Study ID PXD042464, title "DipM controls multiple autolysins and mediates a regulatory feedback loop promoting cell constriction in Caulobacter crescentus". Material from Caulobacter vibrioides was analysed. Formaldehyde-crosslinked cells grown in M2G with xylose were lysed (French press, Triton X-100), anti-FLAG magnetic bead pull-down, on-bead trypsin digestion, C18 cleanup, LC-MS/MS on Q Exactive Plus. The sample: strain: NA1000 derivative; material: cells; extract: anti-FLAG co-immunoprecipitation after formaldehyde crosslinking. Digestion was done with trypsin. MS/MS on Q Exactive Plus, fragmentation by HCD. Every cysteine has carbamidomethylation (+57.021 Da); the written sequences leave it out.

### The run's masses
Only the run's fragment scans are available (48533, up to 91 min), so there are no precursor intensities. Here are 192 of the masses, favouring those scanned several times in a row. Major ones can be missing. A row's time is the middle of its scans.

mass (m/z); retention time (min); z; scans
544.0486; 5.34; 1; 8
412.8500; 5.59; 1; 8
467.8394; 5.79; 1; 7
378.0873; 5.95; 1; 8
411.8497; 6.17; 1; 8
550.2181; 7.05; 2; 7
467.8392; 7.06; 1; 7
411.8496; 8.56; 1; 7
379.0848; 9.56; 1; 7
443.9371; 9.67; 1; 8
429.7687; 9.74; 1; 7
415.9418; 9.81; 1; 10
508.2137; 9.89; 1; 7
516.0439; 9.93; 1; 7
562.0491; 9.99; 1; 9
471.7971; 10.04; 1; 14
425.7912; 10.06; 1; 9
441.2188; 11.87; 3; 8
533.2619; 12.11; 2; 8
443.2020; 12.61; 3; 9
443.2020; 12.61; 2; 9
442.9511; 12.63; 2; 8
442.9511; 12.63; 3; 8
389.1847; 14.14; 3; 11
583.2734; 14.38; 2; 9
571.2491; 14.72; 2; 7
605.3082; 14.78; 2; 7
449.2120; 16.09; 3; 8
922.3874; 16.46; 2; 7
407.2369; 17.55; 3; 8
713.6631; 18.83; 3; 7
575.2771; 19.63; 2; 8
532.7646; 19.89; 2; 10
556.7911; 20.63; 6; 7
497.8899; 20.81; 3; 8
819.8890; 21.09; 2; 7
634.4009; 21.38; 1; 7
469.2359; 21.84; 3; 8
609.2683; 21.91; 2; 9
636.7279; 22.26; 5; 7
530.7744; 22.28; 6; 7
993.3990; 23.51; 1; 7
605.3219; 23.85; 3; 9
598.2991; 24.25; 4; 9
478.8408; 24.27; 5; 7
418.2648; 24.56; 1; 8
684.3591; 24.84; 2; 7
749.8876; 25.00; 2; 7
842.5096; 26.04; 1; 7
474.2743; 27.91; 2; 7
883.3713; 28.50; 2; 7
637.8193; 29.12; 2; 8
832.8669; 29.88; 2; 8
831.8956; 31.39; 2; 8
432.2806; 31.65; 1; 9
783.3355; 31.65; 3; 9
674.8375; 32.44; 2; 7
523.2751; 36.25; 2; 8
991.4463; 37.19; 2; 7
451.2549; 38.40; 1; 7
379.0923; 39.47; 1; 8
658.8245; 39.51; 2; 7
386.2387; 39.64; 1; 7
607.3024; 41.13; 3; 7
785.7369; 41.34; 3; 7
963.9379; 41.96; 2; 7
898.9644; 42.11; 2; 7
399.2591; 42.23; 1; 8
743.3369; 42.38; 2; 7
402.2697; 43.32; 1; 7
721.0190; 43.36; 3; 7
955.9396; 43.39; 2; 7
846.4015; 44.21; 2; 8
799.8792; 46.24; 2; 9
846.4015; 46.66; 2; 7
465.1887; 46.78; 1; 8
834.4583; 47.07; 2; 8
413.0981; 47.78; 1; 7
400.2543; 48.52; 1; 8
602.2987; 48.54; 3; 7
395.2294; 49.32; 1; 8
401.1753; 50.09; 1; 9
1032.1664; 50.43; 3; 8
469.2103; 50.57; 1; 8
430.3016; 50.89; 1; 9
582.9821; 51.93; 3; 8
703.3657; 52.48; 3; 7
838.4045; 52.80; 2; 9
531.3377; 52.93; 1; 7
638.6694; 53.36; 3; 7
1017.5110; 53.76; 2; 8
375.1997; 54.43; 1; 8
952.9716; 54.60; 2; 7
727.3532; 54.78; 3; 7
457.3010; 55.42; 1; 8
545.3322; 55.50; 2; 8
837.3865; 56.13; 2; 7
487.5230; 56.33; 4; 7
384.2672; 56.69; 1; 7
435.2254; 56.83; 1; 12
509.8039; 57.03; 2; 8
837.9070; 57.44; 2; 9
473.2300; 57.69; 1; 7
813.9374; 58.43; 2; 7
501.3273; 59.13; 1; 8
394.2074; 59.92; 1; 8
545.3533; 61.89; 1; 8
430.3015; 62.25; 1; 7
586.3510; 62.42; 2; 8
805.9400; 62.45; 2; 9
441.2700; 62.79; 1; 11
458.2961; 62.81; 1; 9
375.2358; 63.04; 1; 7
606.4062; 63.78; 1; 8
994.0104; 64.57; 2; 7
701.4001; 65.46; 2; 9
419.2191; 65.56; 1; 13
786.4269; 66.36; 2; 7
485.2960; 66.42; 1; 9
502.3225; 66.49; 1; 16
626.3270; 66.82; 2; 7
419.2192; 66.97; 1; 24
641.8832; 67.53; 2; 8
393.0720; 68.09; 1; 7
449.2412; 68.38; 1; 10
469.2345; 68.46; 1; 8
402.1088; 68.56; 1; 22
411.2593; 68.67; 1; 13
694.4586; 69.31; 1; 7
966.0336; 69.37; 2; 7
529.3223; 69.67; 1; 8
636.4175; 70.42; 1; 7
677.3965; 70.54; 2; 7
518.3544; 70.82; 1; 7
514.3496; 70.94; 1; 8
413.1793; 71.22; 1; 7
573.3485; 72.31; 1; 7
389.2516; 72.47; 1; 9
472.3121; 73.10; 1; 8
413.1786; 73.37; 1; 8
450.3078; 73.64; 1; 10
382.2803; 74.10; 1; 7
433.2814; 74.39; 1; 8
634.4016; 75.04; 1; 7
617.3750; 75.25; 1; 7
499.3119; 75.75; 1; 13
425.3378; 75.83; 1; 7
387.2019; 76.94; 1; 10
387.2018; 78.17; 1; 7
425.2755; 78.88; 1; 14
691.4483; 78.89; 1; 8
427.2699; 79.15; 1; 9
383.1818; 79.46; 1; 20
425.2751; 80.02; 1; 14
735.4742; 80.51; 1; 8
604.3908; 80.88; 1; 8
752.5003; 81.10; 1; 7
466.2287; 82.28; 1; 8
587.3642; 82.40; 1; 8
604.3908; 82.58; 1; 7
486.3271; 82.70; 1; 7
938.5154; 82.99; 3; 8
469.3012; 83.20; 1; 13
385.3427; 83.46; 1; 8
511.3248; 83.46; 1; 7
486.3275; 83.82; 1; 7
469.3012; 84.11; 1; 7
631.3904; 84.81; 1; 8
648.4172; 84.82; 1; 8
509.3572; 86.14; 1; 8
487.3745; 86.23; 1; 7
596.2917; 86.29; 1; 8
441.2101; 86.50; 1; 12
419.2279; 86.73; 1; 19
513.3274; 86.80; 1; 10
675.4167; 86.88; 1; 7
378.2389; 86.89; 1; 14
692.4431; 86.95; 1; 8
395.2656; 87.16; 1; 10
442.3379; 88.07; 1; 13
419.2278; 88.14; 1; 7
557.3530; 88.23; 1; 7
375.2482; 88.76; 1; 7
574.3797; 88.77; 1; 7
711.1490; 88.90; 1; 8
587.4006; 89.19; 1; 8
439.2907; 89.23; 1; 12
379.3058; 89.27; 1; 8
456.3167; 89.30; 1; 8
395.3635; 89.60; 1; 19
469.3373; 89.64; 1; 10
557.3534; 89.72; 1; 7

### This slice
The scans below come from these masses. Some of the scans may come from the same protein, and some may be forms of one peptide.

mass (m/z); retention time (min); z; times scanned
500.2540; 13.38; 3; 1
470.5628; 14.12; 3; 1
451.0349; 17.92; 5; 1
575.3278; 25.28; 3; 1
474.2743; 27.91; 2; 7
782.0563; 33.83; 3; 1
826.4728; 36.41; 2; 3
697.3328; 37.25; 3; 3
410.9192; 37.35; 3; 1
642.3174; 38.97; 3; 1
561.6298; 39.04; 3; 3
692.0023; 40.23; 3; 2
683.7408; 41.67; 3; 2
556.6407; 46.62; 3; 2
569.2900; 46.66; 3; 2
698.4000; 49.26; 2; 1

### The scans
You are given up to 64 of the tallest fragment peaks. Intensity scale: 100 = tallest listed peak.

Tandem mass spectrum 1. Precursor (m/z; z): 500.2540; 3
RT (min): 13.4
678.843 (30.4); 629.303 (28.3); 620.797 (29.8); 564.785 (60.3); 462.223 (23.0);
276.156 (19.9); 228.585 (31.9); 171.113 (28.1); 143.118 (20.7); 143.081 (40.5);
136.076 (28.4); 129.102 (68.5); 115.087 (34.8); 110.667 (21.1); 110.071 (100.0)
Annotation: [(115.09, "a2"), (129.10, "y1-H2O"), (143.08, "b2"), (143.12, "int AV-CO"), (171.11, "int AV"), (276.16, "y2"), (462.22, "y4"), (564.79, "y10^2+"), (620.80, "y11-NH3^2+"), (629.30, "y11^2+"), (678.84, "y12^2+")]
Suggested sequence: AAVEGRDPQIGEEK
Est. probability: 90%
Protein: Elongation factor Tu (tufA, Q99QM0)

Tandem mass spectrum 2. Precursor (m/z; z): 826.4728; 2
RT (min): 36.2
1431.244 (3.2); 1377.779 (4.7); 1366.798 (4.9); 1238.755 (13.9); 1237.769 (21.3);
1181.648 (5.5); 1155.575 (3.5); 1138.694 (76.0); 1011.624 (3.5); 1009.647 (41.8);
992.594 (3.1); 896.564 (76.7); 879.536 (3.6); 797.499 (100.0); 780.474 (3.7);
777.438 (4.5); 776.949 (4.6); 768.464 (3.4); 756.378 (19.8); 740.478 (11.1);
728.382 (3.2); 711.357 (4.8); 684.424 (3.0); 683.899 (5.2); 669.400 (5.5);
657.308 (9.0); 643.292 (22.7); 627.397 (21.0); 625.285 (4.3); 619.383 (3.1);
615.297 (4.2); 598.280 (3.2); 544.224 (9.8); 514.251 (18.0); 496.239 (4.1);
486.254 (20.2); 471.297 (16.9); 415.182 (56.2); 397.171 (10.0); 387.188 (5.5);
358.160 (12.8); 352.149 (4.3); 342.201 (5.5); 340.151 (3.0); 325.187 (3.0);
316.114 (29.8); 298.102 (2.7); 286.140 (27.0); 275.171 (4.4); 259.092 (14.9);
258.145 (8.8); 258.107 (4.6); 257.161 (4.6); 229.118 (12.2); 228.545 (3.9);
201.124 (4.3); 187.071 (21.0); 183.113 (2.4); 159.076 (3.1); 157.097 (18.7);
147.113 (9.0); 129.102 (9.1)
Annotation: [(129.10, "a2"), (147.11, "y1"), (157.10, "b2"), (159.08, "int GE-CO"), (187.07, "int GE"), (201.12, "int EV-CO"), (229.12, "int EV"), (257.16, "y2-H2O"), (258.15, "a3"), (259.09, "int EE"), (275.17, "y2"), (286.14, "b3"), (298.10, "int GEE-H2O"), (316.11, "int GEE"), (325.19, "int PVQ"), (340.15, "int EEV-H2O"), (342.20, "int VEI"), (358.16, "int EEV"), (387.19, "a4"), (397.17, "b4-H2O"), (415.18, "b4"), (471.30, "y4"), (486.25, "a5"), (496.24, "b5-H2O"), (514.25, "b5"), (615.30, "a6"), (619.38, "y11^2+"), (625.29, "b6-H2O"), (627.40, "y5"), (643.29, "b6"), (683.90, "y12^2+"), (728.38, "a7"), (740.48, "y6"), (756.38, "b7"), (776.95, "y14^2+"), (780.47, "y7-NH3"), (797.50, "y7"), (879.54, "y8-NH3"), (896.56, "y8"), (1009.65, "y9"), (1138.69, "y10"), (1181.65, "b11"), (1237.77, "y11"), (1366.80, "y12"), (1377.78, "b13")]
Suggested sequence: VGEEVEIVGIRPVQK
Est. probability: 99%
Protein: Elongation factor Tu (tufA, Q99QM0)

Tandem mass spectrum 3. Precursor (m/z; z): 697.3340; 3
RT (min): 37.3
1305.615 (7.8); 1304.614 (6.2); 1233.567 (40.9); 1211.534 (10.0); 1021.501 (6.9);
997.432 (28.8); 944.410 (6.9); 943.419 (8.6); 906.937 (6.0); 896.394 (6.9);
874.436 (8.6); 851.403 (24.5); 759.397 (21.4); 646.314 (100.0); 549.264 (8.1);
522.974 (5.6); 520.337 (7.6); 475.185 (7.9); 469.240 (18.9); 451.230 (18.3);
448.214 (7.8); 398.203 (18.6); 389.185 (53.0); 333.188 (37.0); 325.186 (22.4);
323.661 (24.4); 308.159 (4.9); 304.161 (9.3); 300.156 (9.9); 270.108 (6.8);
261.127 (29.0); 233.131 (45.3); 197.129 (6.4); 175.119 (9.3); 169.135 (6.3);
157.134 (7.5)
Annotation: [(175.12, "y1"), (197.13, "b2-CH4SO"), (233.13, "a2"), (261.13, "b2"), (270.11, "int PGD"), (323.66, "y6^2+"), (325.19, "b3-CH4SO"), (333.19, "y3"), (389.19, "b3"), (398.20, "int PGDK"), (448.21, "y4"), (469.24, "int PGDKA"), (475.19, "int PDFD"), (549.26, "y5"), (646.31, "y6"), (759.40, "y7"), (851.40, "y16^2+"), (874.44, "y8"), (1021.50, "y9"), (1233.57, "y11"), (1304.61, "y12"), (1305.62, "y12 isotope")]
Suggested sequence: M[Oxidation]LQPGDKAPDFDLPTDTGR
Est. probability: 99%
Protein: thioredoxin-dependent peroxiredoxin (CCNA_01947, A0A0H3CAR2)
Likely co-fragmented peptide: LADVTGAYWDER, charge 2, m/z 698.33; its peaks: b3 300.16, y2 304.16, y7 896.39, y8 997.43, y10 1211.53

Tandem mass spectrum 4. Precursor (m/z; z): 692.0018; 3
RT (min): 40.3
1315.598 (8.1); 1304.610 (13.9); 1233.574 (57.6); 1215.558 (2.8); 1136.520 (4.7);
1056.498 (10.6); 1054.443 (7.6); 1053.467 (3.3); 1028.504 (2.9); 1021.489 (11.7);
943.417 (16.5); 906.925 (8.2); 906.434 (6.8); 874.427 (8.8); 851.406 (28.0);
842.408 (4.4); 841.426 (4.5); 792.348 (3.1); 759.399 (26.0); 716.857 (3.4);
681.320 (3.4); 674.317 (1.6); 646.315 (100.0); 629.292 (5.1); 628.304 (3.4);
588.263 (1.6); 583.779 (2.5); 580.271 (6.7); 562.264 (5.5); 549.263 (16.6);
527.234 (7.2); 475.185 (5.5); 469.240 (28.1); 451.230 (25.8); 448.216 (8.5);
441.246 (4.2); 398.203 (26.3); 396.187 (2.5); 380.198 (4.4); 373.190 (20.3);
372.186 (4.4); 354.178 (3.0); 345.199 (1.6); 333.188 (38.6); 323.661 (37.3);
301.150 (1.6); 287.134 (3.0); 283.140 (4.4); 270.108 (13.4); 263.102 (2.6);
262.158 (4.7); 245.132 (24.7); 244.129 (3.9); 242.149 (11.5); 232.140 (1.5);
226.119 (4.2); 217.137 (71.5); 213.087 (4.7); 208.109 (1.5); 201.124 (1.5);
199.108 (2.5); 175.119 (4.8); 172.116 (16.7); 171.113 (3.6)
Relative to scan 3, the neutral mass is about 16.00 Da lighter. The peaks in common include scan 3's y6, y6^2+, y7, y8, y9, y11, y12 and y16^2+. Moved by the same mass: scan 3's b2 to 245.13, b3 to 373.19.
Annotation: [(171.11, "int PT-CO"), (175.12, "y1"), (199.11, "int PT"), (213.09, "int PD"), (217.14, "a2"), (226.12, "int QP"), (232.14, "y2"), (242.15, "int LQ"), (244.13, "int DK"), (245.13, "b2"), (263.10, "int DF"), (270.11, "int PGD"), (283.14, "int QPG"), (301.15, "int GDK"), (323.66, "y6^2+"), (333.19, "y3"), (345.20, "a3"), (372.19, "int GDKA"), (373.19, "b3"), (398.20, "int PGDK"), (448.22, "y4"), (469.24, "int PGDKA"), (475.19, "int PDFD"), (549.26, "y5"), (588.26, "int PDFDL"), (628.30, "y6-H2O"), (629.29, "y6-NH3"), (646.32, "y6"), (716.86, "y13^2+"), (759.40, "y7"), (841.43, "b8"), (842.41, "y16-H2O^2+"), (851.41, "y16^2+"), (874.43, "y8"), (906.43, "y17-H2O^2+"), (906.93, "y17-NH3^2+"), (1021.49, "y9"), (1136.52, "y10"), (1215.56, "y11-H2O"), (1233.57, "y11"), (1304.61, "y12"), (1315.60, "b12")]
Suggested sequence: MLQPGDKAPDFDLPTDTGR
Est. probability: 99%
Protein: thioredoxin-dependent peroxiredoxin (CCNA_01947, A0A0H3CAR2)

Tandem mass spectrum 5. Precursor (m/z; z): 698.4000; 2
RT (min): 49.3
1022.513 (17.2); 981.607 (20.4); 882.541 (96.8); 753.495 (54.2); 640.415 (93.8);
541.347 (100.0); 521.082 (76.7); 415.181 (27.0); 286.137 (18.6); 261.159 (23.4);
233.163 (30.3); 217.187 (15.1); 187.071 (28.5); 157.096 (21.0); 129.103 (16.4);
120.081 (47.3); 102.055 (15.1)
Compared with scan 2, the neutral mass is about 256.15 Da lighter. Recurring here: scan 2's b2, b3 and b4. Shifted by that mass: scan 2's y7 to 541.35 (y5 here), y8 to 640.42 (y6 here), y9 to 753.50 (y7 here), y10 to 882.54 (y8 here), y11 to 981.61 (y9 here).
Annotation: [(102.06, "imm. E"), (129.10, "a2"), (157.10, "b2"), (187.07, "int GE"), (286.14, "b3"), (415.18, "b4"), (541.35, "y5"), (640.42, "y6"), (753.50, "y7"), (882.54, "y8"), (981.61, "y9")]
Suggested sequence: VGEEVEIVGIRPV
Est. probability: 90%
Protein: Elongation factor Tu (tufA, Q99QM0)

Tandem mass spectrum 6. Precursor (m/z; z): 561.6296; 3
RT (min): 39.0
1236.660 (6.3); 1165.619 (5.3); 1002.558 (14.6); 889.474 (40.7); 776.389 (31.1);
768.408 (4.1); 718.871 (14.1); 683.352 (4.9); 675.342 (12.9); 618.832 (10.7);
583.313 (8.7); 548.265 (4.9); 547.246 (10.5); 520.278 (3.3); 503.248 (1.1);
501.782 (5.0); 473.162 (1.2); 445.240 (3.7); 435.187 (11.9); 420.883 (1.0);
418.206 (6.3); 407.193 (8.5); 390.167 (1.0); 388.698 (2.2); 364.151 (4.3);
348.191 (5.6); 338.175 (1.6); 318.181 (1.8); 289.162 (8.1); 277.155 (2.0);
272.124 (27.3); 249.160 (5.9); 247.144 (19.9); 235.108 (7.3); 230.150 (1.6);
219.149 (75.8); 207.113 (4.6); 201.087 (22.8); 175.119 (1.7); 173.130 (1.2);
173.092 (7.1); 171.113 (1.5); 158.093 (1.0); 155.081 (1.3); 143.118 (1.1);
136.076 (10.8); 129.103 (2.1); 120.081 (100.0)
Annotation: [(120.08, "imm. F"), (136.08, "imm. Y"), (143.12, "int VA-CO"), (158.09, "y1-NH3"), (171.11, "int VA"), (173.09, "int AE-CO"), (175.12, "y1"), (201.09, "int AE"), (207.11, "int AY-CO"), (219.15, "a2"), (230.15, "int TK"), (235.11, "int AY"), (247.14, "b2"), (249.16, "int YI-CO"), (272.12, "int AEA"), (277.16, "int YI"), (289.16, "y3"), (318.18, "b3"), (338.18, "y6^2+"), (348.19, "int AYI"), (364.15, "int EAY"), (388.70, "y7^2+"), (418.21, "y4"), (435.19, "int AEAY"), (445.24, "y8^2+"), (501.78, "y9^2+"), (547.25, "y5"), (583.31, "y10^2+"), (618.83, "y11^2+"), (675.34, "y6"), (683.35, "y12^2+"), (718.87, "y13^2+"), (768.41, "y14^2+"), (776.39, "y7"), (889.47, "y8"), (1002.56, "y9"), (1165.62, "y10"), (1236.66, "y11")]
Suggested sequence: FVAEAYILTKEEGGR
Est. probability: 99%
Protein: Elongation factor Tu (tufA, Q99QM0)

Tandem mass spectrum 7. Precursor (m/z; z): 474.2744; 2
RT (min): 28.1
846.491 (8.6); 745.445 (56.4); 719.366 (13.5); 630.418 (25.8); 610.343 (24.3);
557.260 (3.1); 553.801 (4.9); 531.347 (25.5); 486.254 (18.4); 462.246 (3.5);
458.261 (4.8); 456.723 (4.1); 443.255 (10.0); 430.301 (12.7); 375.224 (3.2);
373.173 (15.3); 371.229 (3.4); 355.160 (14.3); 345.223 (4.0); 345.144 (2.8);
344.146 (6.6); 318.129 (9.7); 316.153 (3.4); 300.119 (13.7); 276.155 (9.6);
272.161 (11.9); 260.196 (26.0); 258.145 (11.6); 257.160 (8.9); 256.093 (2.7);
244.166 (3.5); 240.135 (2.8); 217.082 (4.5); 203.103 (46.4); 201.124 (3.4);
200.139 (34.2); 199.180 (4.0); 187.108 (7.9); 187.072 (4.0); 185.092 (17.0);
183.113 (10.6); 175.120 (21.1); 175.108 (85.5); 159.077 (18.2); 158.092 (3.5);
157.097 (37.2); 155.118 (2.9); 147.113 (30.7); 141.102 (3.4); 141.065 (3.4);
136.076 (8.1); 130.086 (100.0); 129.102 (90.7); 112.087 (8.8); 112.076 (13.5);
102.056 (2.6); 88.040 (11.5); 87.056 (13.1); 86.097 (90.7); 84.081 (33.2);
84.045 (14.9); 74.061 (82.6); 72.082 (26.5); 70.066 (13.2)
Annotation: [(72.08, "imm. V"), (74.06, "a1"), (84.08, "imm. K-NH3"), (86.10, "imm. L/I"), (88.04, "imm. D"), (129.10, "y1-H2O"), (130.09, "y1-NH3"), (141.07, "int TG-H2O"), (147.11, "y1"), (159.08, "int TG"), (175.11, "a2"), (183.11, "int VT-H2O"), (185.09, "b2-H2O"), (201.12, "int VT"), (203.10, "b2"), (217.08, "int TD"), (240.14, "int VTG-H2O"), (258.15, "int VTG"), (260.20, "y2"), (272.16, "int TGI"), (300.12, "b3-H2O"), (316.15, "int TDV"), (318.13, "b3"), (371.23, "int VTGI"), (373.17, "int DVTG"), (430.30, "y4"), (531.35, "y5"), (557.26, "b6-H2O"), (630.42, "y6"), (745.45, "y7"), (846.49, "y8")]
Suggested sequence: TTDVTGIIK
Est. probability: 99%
Protein: Elongation factor Tu (tufA, Q99QM0)

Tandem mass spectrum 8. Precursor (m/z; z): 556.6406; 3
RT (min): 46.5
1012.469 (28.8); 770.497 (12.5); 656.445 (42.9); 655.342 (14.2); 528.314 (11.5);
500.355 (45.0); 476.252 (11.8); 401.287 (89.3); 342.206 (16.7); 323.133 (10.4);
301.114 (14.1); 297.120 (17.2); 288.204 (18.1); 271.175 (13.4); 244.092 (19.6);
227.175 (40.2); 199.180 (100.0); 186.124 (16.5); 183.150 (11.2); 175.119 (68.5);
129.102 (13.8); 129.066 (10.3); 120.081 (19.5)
Annotation: [(129.07, "int AG"), (175.12, "y1"), (199.18, "a2"), (227.18, "b2"), (244.09, "int DQ"), (271.18, "y2-NH3"), (288.20, "y2"), (301.11, "int DQG"), (342.21, "b3"), (401.29, "y3"), (500.36, "y4"), (655.34, "b6"), (656.45, "y6"), (1012.47, "b10")]
Suggested sequence: LLDQGQAGDNVGVLLR
Est. probability: 95%
Protein: Elongation factor Tu (tufA, Q99QM0)

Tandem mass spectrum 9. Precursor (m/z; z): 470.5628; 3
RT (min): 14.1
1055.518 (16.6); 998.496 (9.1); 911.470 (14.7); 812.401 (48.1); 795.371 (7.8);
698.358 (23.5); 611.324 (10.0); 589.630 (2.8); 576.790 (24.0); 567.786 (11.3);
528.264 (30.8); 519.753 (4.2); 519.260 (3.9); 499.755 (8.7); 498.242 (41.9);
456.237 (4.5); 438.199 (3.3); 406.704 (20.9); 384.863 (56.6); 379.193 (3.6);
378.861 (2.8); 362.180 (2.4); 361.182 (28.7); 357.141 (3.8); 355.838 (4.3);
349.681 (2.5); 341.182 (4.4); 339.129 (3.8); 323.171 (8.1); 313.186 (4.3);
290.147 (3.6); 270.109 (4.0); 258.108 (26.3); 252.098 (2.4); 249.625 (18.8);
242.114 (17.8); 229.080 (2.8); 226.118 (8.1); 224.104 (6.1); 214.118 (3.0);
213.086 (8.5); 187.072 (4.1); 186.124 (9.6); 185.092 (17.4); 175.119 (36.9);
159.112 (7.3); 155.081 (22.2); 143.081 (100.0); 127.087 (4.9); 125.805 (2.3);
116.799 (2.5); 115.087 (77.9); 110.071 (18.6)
Annotation: [(110.07, "imm. H"), (115.09, "a2"), (127.09, "int PG-CO"), (143.08, "b2"), (155.08, "int PG"), (175.12, "y1"), (185.09, "int DP-CO"), (186.12, "int VN-CO"), (187.07, "int AD"), (213.09, "int DP"), (214.12, "int VN"), (224.10, "int PGS-H2O"), (242.11, "int PGS"), (249.63, "y4^2+"), (258.11, "b3"), (270.11, "int DPG"), (290.15, "y2"), (341.18, "int PGSV"), (349.68, "y6^2+"), (357.14, "int DPGS"), (361.18, "y3"), (384.86, "y11^3+"), (406.70, "y7^2+"), (456.24, "y8^2+"), (498.24, "y4"), (499.76, "y9^2+"), (519.26, "y10-H2O^2+"), (519.75, "y10-NH3^2+"), (528.26, "y10^2+"), (567.79, "y11-H2O^2+"), (576.79, "y11^2+"), (611.32, "y5"), (698.36, "y6"), (795.37, "y7-NH3"), (812.40, "y7"), (911.47, "y8"), (998.50, "y9"), (1055.52, "y10")]
Suggested sequence: AADPGSVNSLHADR
Est. probability: 99%
Protein: 2-dehydropantoate 2-reductase (CC_0261, Q9ABG6)

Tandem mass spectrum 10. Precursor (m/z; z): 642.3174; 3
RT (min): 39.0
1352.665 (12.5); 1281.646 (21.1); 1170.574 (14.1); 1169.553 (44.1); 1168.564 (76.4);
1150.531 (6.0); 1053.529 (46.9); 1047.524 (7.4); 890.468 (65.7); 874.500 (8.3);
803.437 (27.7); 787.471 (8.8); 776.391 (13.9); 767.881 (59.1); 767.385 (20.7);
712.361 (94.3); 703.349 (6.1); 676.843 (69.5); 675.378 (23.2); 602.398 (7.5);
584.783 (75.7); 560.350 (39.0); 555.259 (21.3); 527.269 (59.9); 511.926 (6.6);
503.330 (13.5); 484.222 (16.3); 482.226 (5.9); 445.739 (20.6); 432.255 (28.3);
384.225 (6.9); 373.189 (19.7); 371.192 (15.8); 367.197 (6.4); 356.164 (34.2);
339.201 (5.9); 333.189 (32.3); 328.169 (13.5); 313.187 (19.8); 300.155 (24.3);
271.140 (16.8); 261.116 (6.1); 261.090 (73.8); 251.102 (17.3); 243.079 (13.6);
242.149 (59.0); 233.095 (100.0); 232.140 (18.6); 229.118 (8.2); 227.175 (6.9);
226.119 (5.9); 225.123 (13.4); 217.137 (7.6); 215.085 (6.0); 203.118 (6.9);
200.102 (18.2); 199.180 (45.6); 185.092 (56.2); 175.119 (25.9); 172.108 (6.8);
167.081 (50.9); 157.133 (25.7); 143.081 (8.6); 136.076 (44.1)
Annotation: [(136.08, "imm. Y"), (143.08, "int AA"), (172.11, "int QA-CO"), (175.12, "y1"), (200.10, "int QA"), (229.12, "int ID"), (232.14, "y2"), (233.10, "a2"), (242.15, "int LQ"), (243.08, "b2-H2O"), (251.10, "int YS"), (261.09, "b2"), (271.14, "int QAA"), (300.16, "int AID"), (313.19, "int LQA"), (333.19, "y3"), (356.16, "b3-H2O"), (371.19, "int AAID"), (373.19, "int MLQ"), (384.23, "int LQAA"), (432.26, "y4"), (445.74, "y8^2+"), (484.22, "b4-H2O"), (527.27, "y9^2+"), (555.26, "b5-H2O"), (560.35, "y5"), (584.78, "y10^2+"), (675.38, "y6"), (676.84, "y12^2+"), (712.36, "y13^2+"), (767.39, "y14-H2O^2+"), (767.88, "y14-NH3^2+"), (776.39, "y14^2+"), (803.44, "y7"), (890.47, "y8"), (1053.53, "y9"), (1168.56, "y10"), (1281.65, "y11")]
Suggested sequence: EMLQAAIDYSQDKVTGR
Est. probability: 99%
Protein: Argininosuccinate synthase (argG, B8GXL9)

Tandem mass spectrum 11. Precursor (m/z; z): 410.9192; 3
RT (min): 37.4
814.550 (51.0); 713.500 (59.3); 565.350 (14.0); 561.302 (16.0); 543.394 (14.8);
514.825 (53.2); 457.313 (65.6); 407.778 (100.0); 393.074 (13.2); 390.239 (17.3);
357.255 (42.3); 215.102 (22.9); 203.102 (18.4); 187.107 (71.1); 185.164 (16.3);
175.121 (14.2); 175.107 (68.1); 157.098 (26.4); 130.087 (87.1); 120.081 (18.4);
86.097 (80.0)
Relative to scan 7, this peptide measures about 283.20 Da heavier. Shared peaks include that scan's b2. Shifted by that mass: scan 7's y2 to 543.39 (y4 here), y4 to 713.50 (y6 here), y5 to 814.55 (y7 here).
Annotation: [(86.10, "imm. L/I"), (175.11, "a2"), (175.12, "y1"), (187.11, "int DV-CO"), (203.10, "b2"), (215.10, "int DV"), (357.26, "y6^2+"), (407.78, "y7^2+"), (457.31, "y8^2+"), (514.83, "y9^2+"), (543.39, "y4"), (565.35, "y10^2+"), (713.50, "y6"), (814.55, "y7")]
Suggested sequence: TTDVTGIIK[Methyl]LR
Est. probability: 85%
Protein: Elongation factor Tu (tufA, Q99QM0)

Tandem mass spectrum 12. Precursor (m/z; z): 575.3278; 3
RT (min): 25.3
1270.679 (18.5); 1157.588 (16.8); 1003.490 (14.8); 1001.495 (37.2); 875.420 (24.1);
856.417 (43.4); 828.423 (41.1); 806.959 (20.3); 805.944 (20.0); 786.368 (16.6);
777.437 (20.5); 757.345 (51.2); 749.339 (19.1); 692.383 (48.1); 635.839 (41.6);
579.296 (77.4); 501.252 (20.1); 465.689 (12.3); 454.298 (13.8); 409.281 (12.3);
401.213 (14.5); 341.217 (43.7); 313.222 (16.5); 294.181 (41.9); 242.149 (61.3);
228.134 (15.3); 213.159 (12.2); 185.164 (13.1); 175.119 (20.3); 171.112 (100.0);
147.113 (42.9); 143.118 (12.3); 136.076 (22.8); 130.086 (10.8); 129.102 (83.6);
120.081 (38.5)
Annotation: [(129.10, "y1-H2O"), (130.09, "y1-NH3"), (143.12, "a2"), (147.11, "y1"), (171.11, "b2"), (185.16, "int VI-CO"), (213.16, "int VI"), (228.13, "int GAV"), (242.15, "b3"), (313.22, "a4"), (341.22, "b4"), (454.30, "b5"), (501.25, "y10^2+"), (579.30, "y12^2+"), (635.84, "y13^2+"), (692.38, "y14^2+"), (777.44, "y16^2+"), (786.37, "y8"), (805.94, "y17^2+"), (1001.50, "y10"), (1157.59, "y12"), (1270.68, "y13")]
Suggested sequence: LGAVIIGVSKDSAASHAK
Est. probability: 99%
Protein: thioredoxin-dependent peroxiredoxin (CCNA_01947, A0A0H3CAR2)

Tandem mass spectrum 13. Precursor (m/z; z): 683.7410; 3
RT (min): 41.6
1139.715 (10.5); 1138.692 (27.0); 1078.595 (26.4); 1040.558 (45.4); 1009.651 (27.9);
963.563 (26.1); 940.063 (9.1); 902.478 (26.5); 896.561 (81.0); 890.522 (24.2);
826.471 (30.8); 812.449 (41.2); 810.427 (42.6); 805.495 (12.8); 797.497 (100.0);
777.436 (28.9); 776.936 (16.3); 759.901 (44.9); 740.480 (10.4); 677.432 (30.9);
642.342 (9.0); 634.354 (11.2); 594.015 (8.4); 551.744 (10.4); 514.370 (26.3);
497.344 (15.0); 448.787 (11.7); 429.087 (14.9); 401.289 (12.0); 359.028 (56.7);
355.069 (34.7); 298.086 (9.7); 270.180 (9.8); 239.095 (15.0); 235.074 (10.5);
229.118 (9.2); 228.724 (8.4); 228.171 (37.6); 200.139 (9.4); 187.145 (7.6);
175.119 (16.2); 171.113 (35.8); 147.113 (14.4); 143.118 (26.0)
Compared with scan 2, this peptide measures about 397.27 Da heavier. Shared peaks include scan 2's y1, y6, y7, y8, y9, y10 and y14^2+. Shifted by that mass: scan 2's b4 to 812.45 (b8 here), b6 to 1040.56 (b10 here).
Annotation: [(143.12, "a2"), (147.11, "y1"), (171.11, "b2"), (228.17, "int VK"), (229.12, "int EV"), (270.18, "b3"), (448.79, "y8^2+"), (497.34, "b5"), (594.02, "y16^3+"), (740.48, "y6"), (776.94, "y14^2+"), (777.44, "y14^2+ isotope"), (797.50, "y7"), (812.45, "b8"), (826.47, "y15^2+"), (890.52, "y16^2+"), (896.56, "y8"), (1009.65, "y9"), (1040.56, "b10"), (1138.69, "y10")]
Suggested sequence: GIVKVGEEVEIVGIRPVQK
Est. probability: 99%
Protein: Elongation factor Tu (tufA, Q99QM0)

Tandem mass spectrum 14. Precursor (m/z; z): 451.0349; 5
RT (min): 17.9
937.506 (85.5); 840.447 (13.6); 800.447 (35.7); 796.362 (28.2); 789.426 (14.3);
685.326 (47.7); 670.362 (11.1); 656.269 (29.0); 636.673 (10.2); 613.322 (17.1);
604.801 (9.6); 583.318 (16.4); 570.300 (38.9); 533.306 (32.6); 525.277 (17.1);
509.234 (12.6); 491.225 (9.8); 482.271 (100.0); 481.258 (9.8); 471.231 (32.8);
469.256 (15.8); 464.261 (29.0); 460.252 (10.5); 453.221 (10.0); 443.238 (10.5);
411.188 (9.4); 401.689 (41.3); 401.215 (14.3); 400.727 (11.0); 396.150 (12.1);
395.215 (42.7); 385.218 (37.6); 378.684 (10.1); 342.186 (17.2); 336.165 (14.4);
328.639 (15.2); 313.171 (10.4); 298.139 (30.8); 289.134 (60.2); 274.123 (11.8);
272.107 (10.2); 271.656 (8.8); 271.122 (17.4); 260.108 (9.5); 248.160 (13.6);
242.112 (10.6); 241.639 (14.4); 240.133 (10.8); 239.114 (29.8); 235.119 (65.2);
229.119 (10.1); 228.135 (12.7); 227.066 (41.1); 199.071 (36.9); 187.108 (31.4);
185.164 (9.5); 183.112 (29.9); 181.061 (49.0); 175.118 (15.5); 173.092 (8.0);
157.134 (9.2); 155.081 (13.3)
Annotation: [(227.07, "b2-H2O"), (241.64, "y4^2+"), (242.11, "int PGS"), (248.16, "y2"), (313.17, "y9^3+"), (336.17, "int TPH"), (342.19, "int RGQ"), (385.22, "y3"), (460.25, "y9-H2O^2+"), (464.26, "y4-H2O"), (469.26, "y9^2+"), (471.23, "b12^3+"), (482.27, "y4"), (533.31, "y10^2+"), (583.32, "y5"), (604.80, "y11-NH3^2+"), (613.32, "y11^2+"), (636.67, "y17^3+"), (796.36, "b7-H2O"), (840.45, "y8"), (937.51, "y9")]
Suggested sequence: EDVERGQVLCKPGSITPHTK
Est. probability: 90%
Protein: Elongation factor Tu (tufA, Q99QM0)

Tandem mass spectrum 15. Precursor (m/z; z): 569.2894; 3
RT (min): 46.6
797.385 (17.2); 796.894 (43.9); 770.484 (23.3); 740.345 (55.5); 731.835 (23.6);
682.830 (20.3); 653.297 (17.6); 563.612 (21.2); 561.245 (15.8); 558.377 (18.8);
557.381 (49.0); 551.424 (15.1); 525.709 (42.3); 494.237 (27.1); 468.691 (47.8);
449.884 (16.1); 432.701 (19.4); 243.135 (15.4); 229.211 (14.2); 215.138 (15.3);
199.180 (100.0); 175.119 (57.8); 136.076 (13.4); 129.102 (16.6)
Annotation: [(175.12, "y1"), (199.18, "a2"), (557.38, "y5"), (563.61, "precursor-NH3^3+"), (682.83, "y13^2+"), (731.84, "y14-NH3^2+"), (740.35, "y14^2+"), (770.48, "y7"), (796.89, "y15^2+")]
Suggested sequence: LLDQGQAGDNVGVLLR with a calcium ion in place of two protons (+37.947 Da) (unlocalised)
Est. probability: 40%
Protein: Elongation factor Tu (tufA, Q99QM0), if the peptide is right

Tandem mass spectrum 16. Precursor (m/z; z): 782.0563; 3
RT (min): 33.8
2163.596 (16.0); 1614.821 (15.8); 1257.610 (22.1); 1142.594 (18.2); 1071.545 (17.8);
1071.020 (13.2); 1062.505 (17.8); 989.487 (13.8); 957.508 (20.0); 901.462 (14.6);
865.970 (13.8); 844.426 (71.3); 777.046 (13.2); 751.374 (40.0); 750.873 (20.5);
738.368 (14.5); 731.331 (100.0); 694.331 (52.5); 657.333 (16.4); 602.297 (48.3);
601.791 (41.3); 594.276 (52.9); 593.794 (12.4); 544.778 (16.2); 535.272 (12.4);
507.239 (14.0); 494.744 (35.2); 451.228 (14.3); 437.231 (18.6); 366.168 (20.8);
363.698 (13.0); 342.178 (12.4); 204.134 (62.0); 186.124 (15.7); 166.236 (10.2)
Annotation: [(186.12, "y2-H2O"), (204.13, "y2"), (366.17, "y7^2+"), (451.23, "b8^2+"), (494.74, "b9^2+"), (507.24, "y5"), (535.27, "b10-H2O^2+"), (594.28, "y6"), (601.79, "b11^2+"), (602.30, "b11^2+ isotope"), (657.33, "b6"), (694.33, "b13^2+"), (731.33, "y7"), (750.87, "b14^2+"), (844.43, "y8"), (901.46, "b8"), (957.51, "y9"), (1062.51, "b20-NH3^2+"), (1071.02, "b20^2+"), (1071.55, "y10"), (1142.59, "y11"), (1257.61, "y12")]
Suggested sequence: DKRGEAPFSVDANLLHSSSEGK
Est. probability: 99%
Protein: Argininosuccinate synthase (argG, B8GXL9)

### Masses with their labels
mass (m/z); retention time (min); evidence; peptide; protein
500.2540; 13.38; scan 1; AAVEGRDPQIGEEK; tufA
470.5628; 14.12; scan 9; AADPGSVNSLHADR; CC_0261
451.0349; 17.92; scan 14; EDVERGQVLCKPGSITPHTK; tufA
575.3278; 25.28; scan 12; LGAVIIGVSKDSAASHAK; thioredoxin-dependent peroxiredoxin (A0A0H3CAR2)
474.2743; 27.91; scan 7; TTDVTGIIK; tufA
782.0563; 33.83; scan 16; DKRGEAPFSVDANLLHSSSEGK; argG
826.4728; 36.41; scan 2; VGEEVEIVGIRPVQK; tufA
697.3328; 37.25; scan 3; M[Oxidation]LQPGDKAPDFDLPTDTGR; thioredoxin-dependent peroxiredoxin (A0A0H3CAR2)
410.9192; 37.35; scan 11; TTDVTGIIK[Methyl]LR; tufA
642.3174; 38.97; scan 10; EMLQAAIDYSQDKVTGR; argG
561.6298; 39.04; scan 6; FVAEAYILTKEEGGR; tufA
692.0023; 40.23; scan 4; MLQPGDKAPDFDLPTDTGR; thioredoxin-dependent peroxiredoxin (A0A0H3CAR2)
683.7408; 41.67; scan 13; GIVKVGEEVEIVGIRPVQK; tufA
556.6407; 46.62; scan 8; LLDQGQAGDNVGVLLR; tufA
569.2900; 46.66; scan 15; LLDQGQAGDNVGVLLR with a calcium ion in place of two protons (+37.947 Da) (unlocalised) (only a guess); tufA, if the peptide is right
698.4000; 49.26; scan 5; VGEEVEIVGIRPV; tufA

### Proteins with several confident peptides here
- Scans 1, 2, 5, 6, 7, 8, 11, 13 and 14: 9 peptides of Elongation factor Tu (tufA, Q99QM0). These scans cover residues 177-190, 237-255, 267-282, 287-321 and 337-347 of its 396 residues. Scan 15 may belong here too.
- Scans 3, 4 and 12: 2 peptides of thioredoxin-dependent peroxiredoxin (CCNA_01947, A0A0H3CAR2). These scans cover residues 1-19 and 60-77 of its 153 residues.
- Scans 10 and 16: 2 peptides of Argininosuccinate synthase (argG, B8GXL9). These scans cover residues 175-196 and 330-346 of its 408 residues.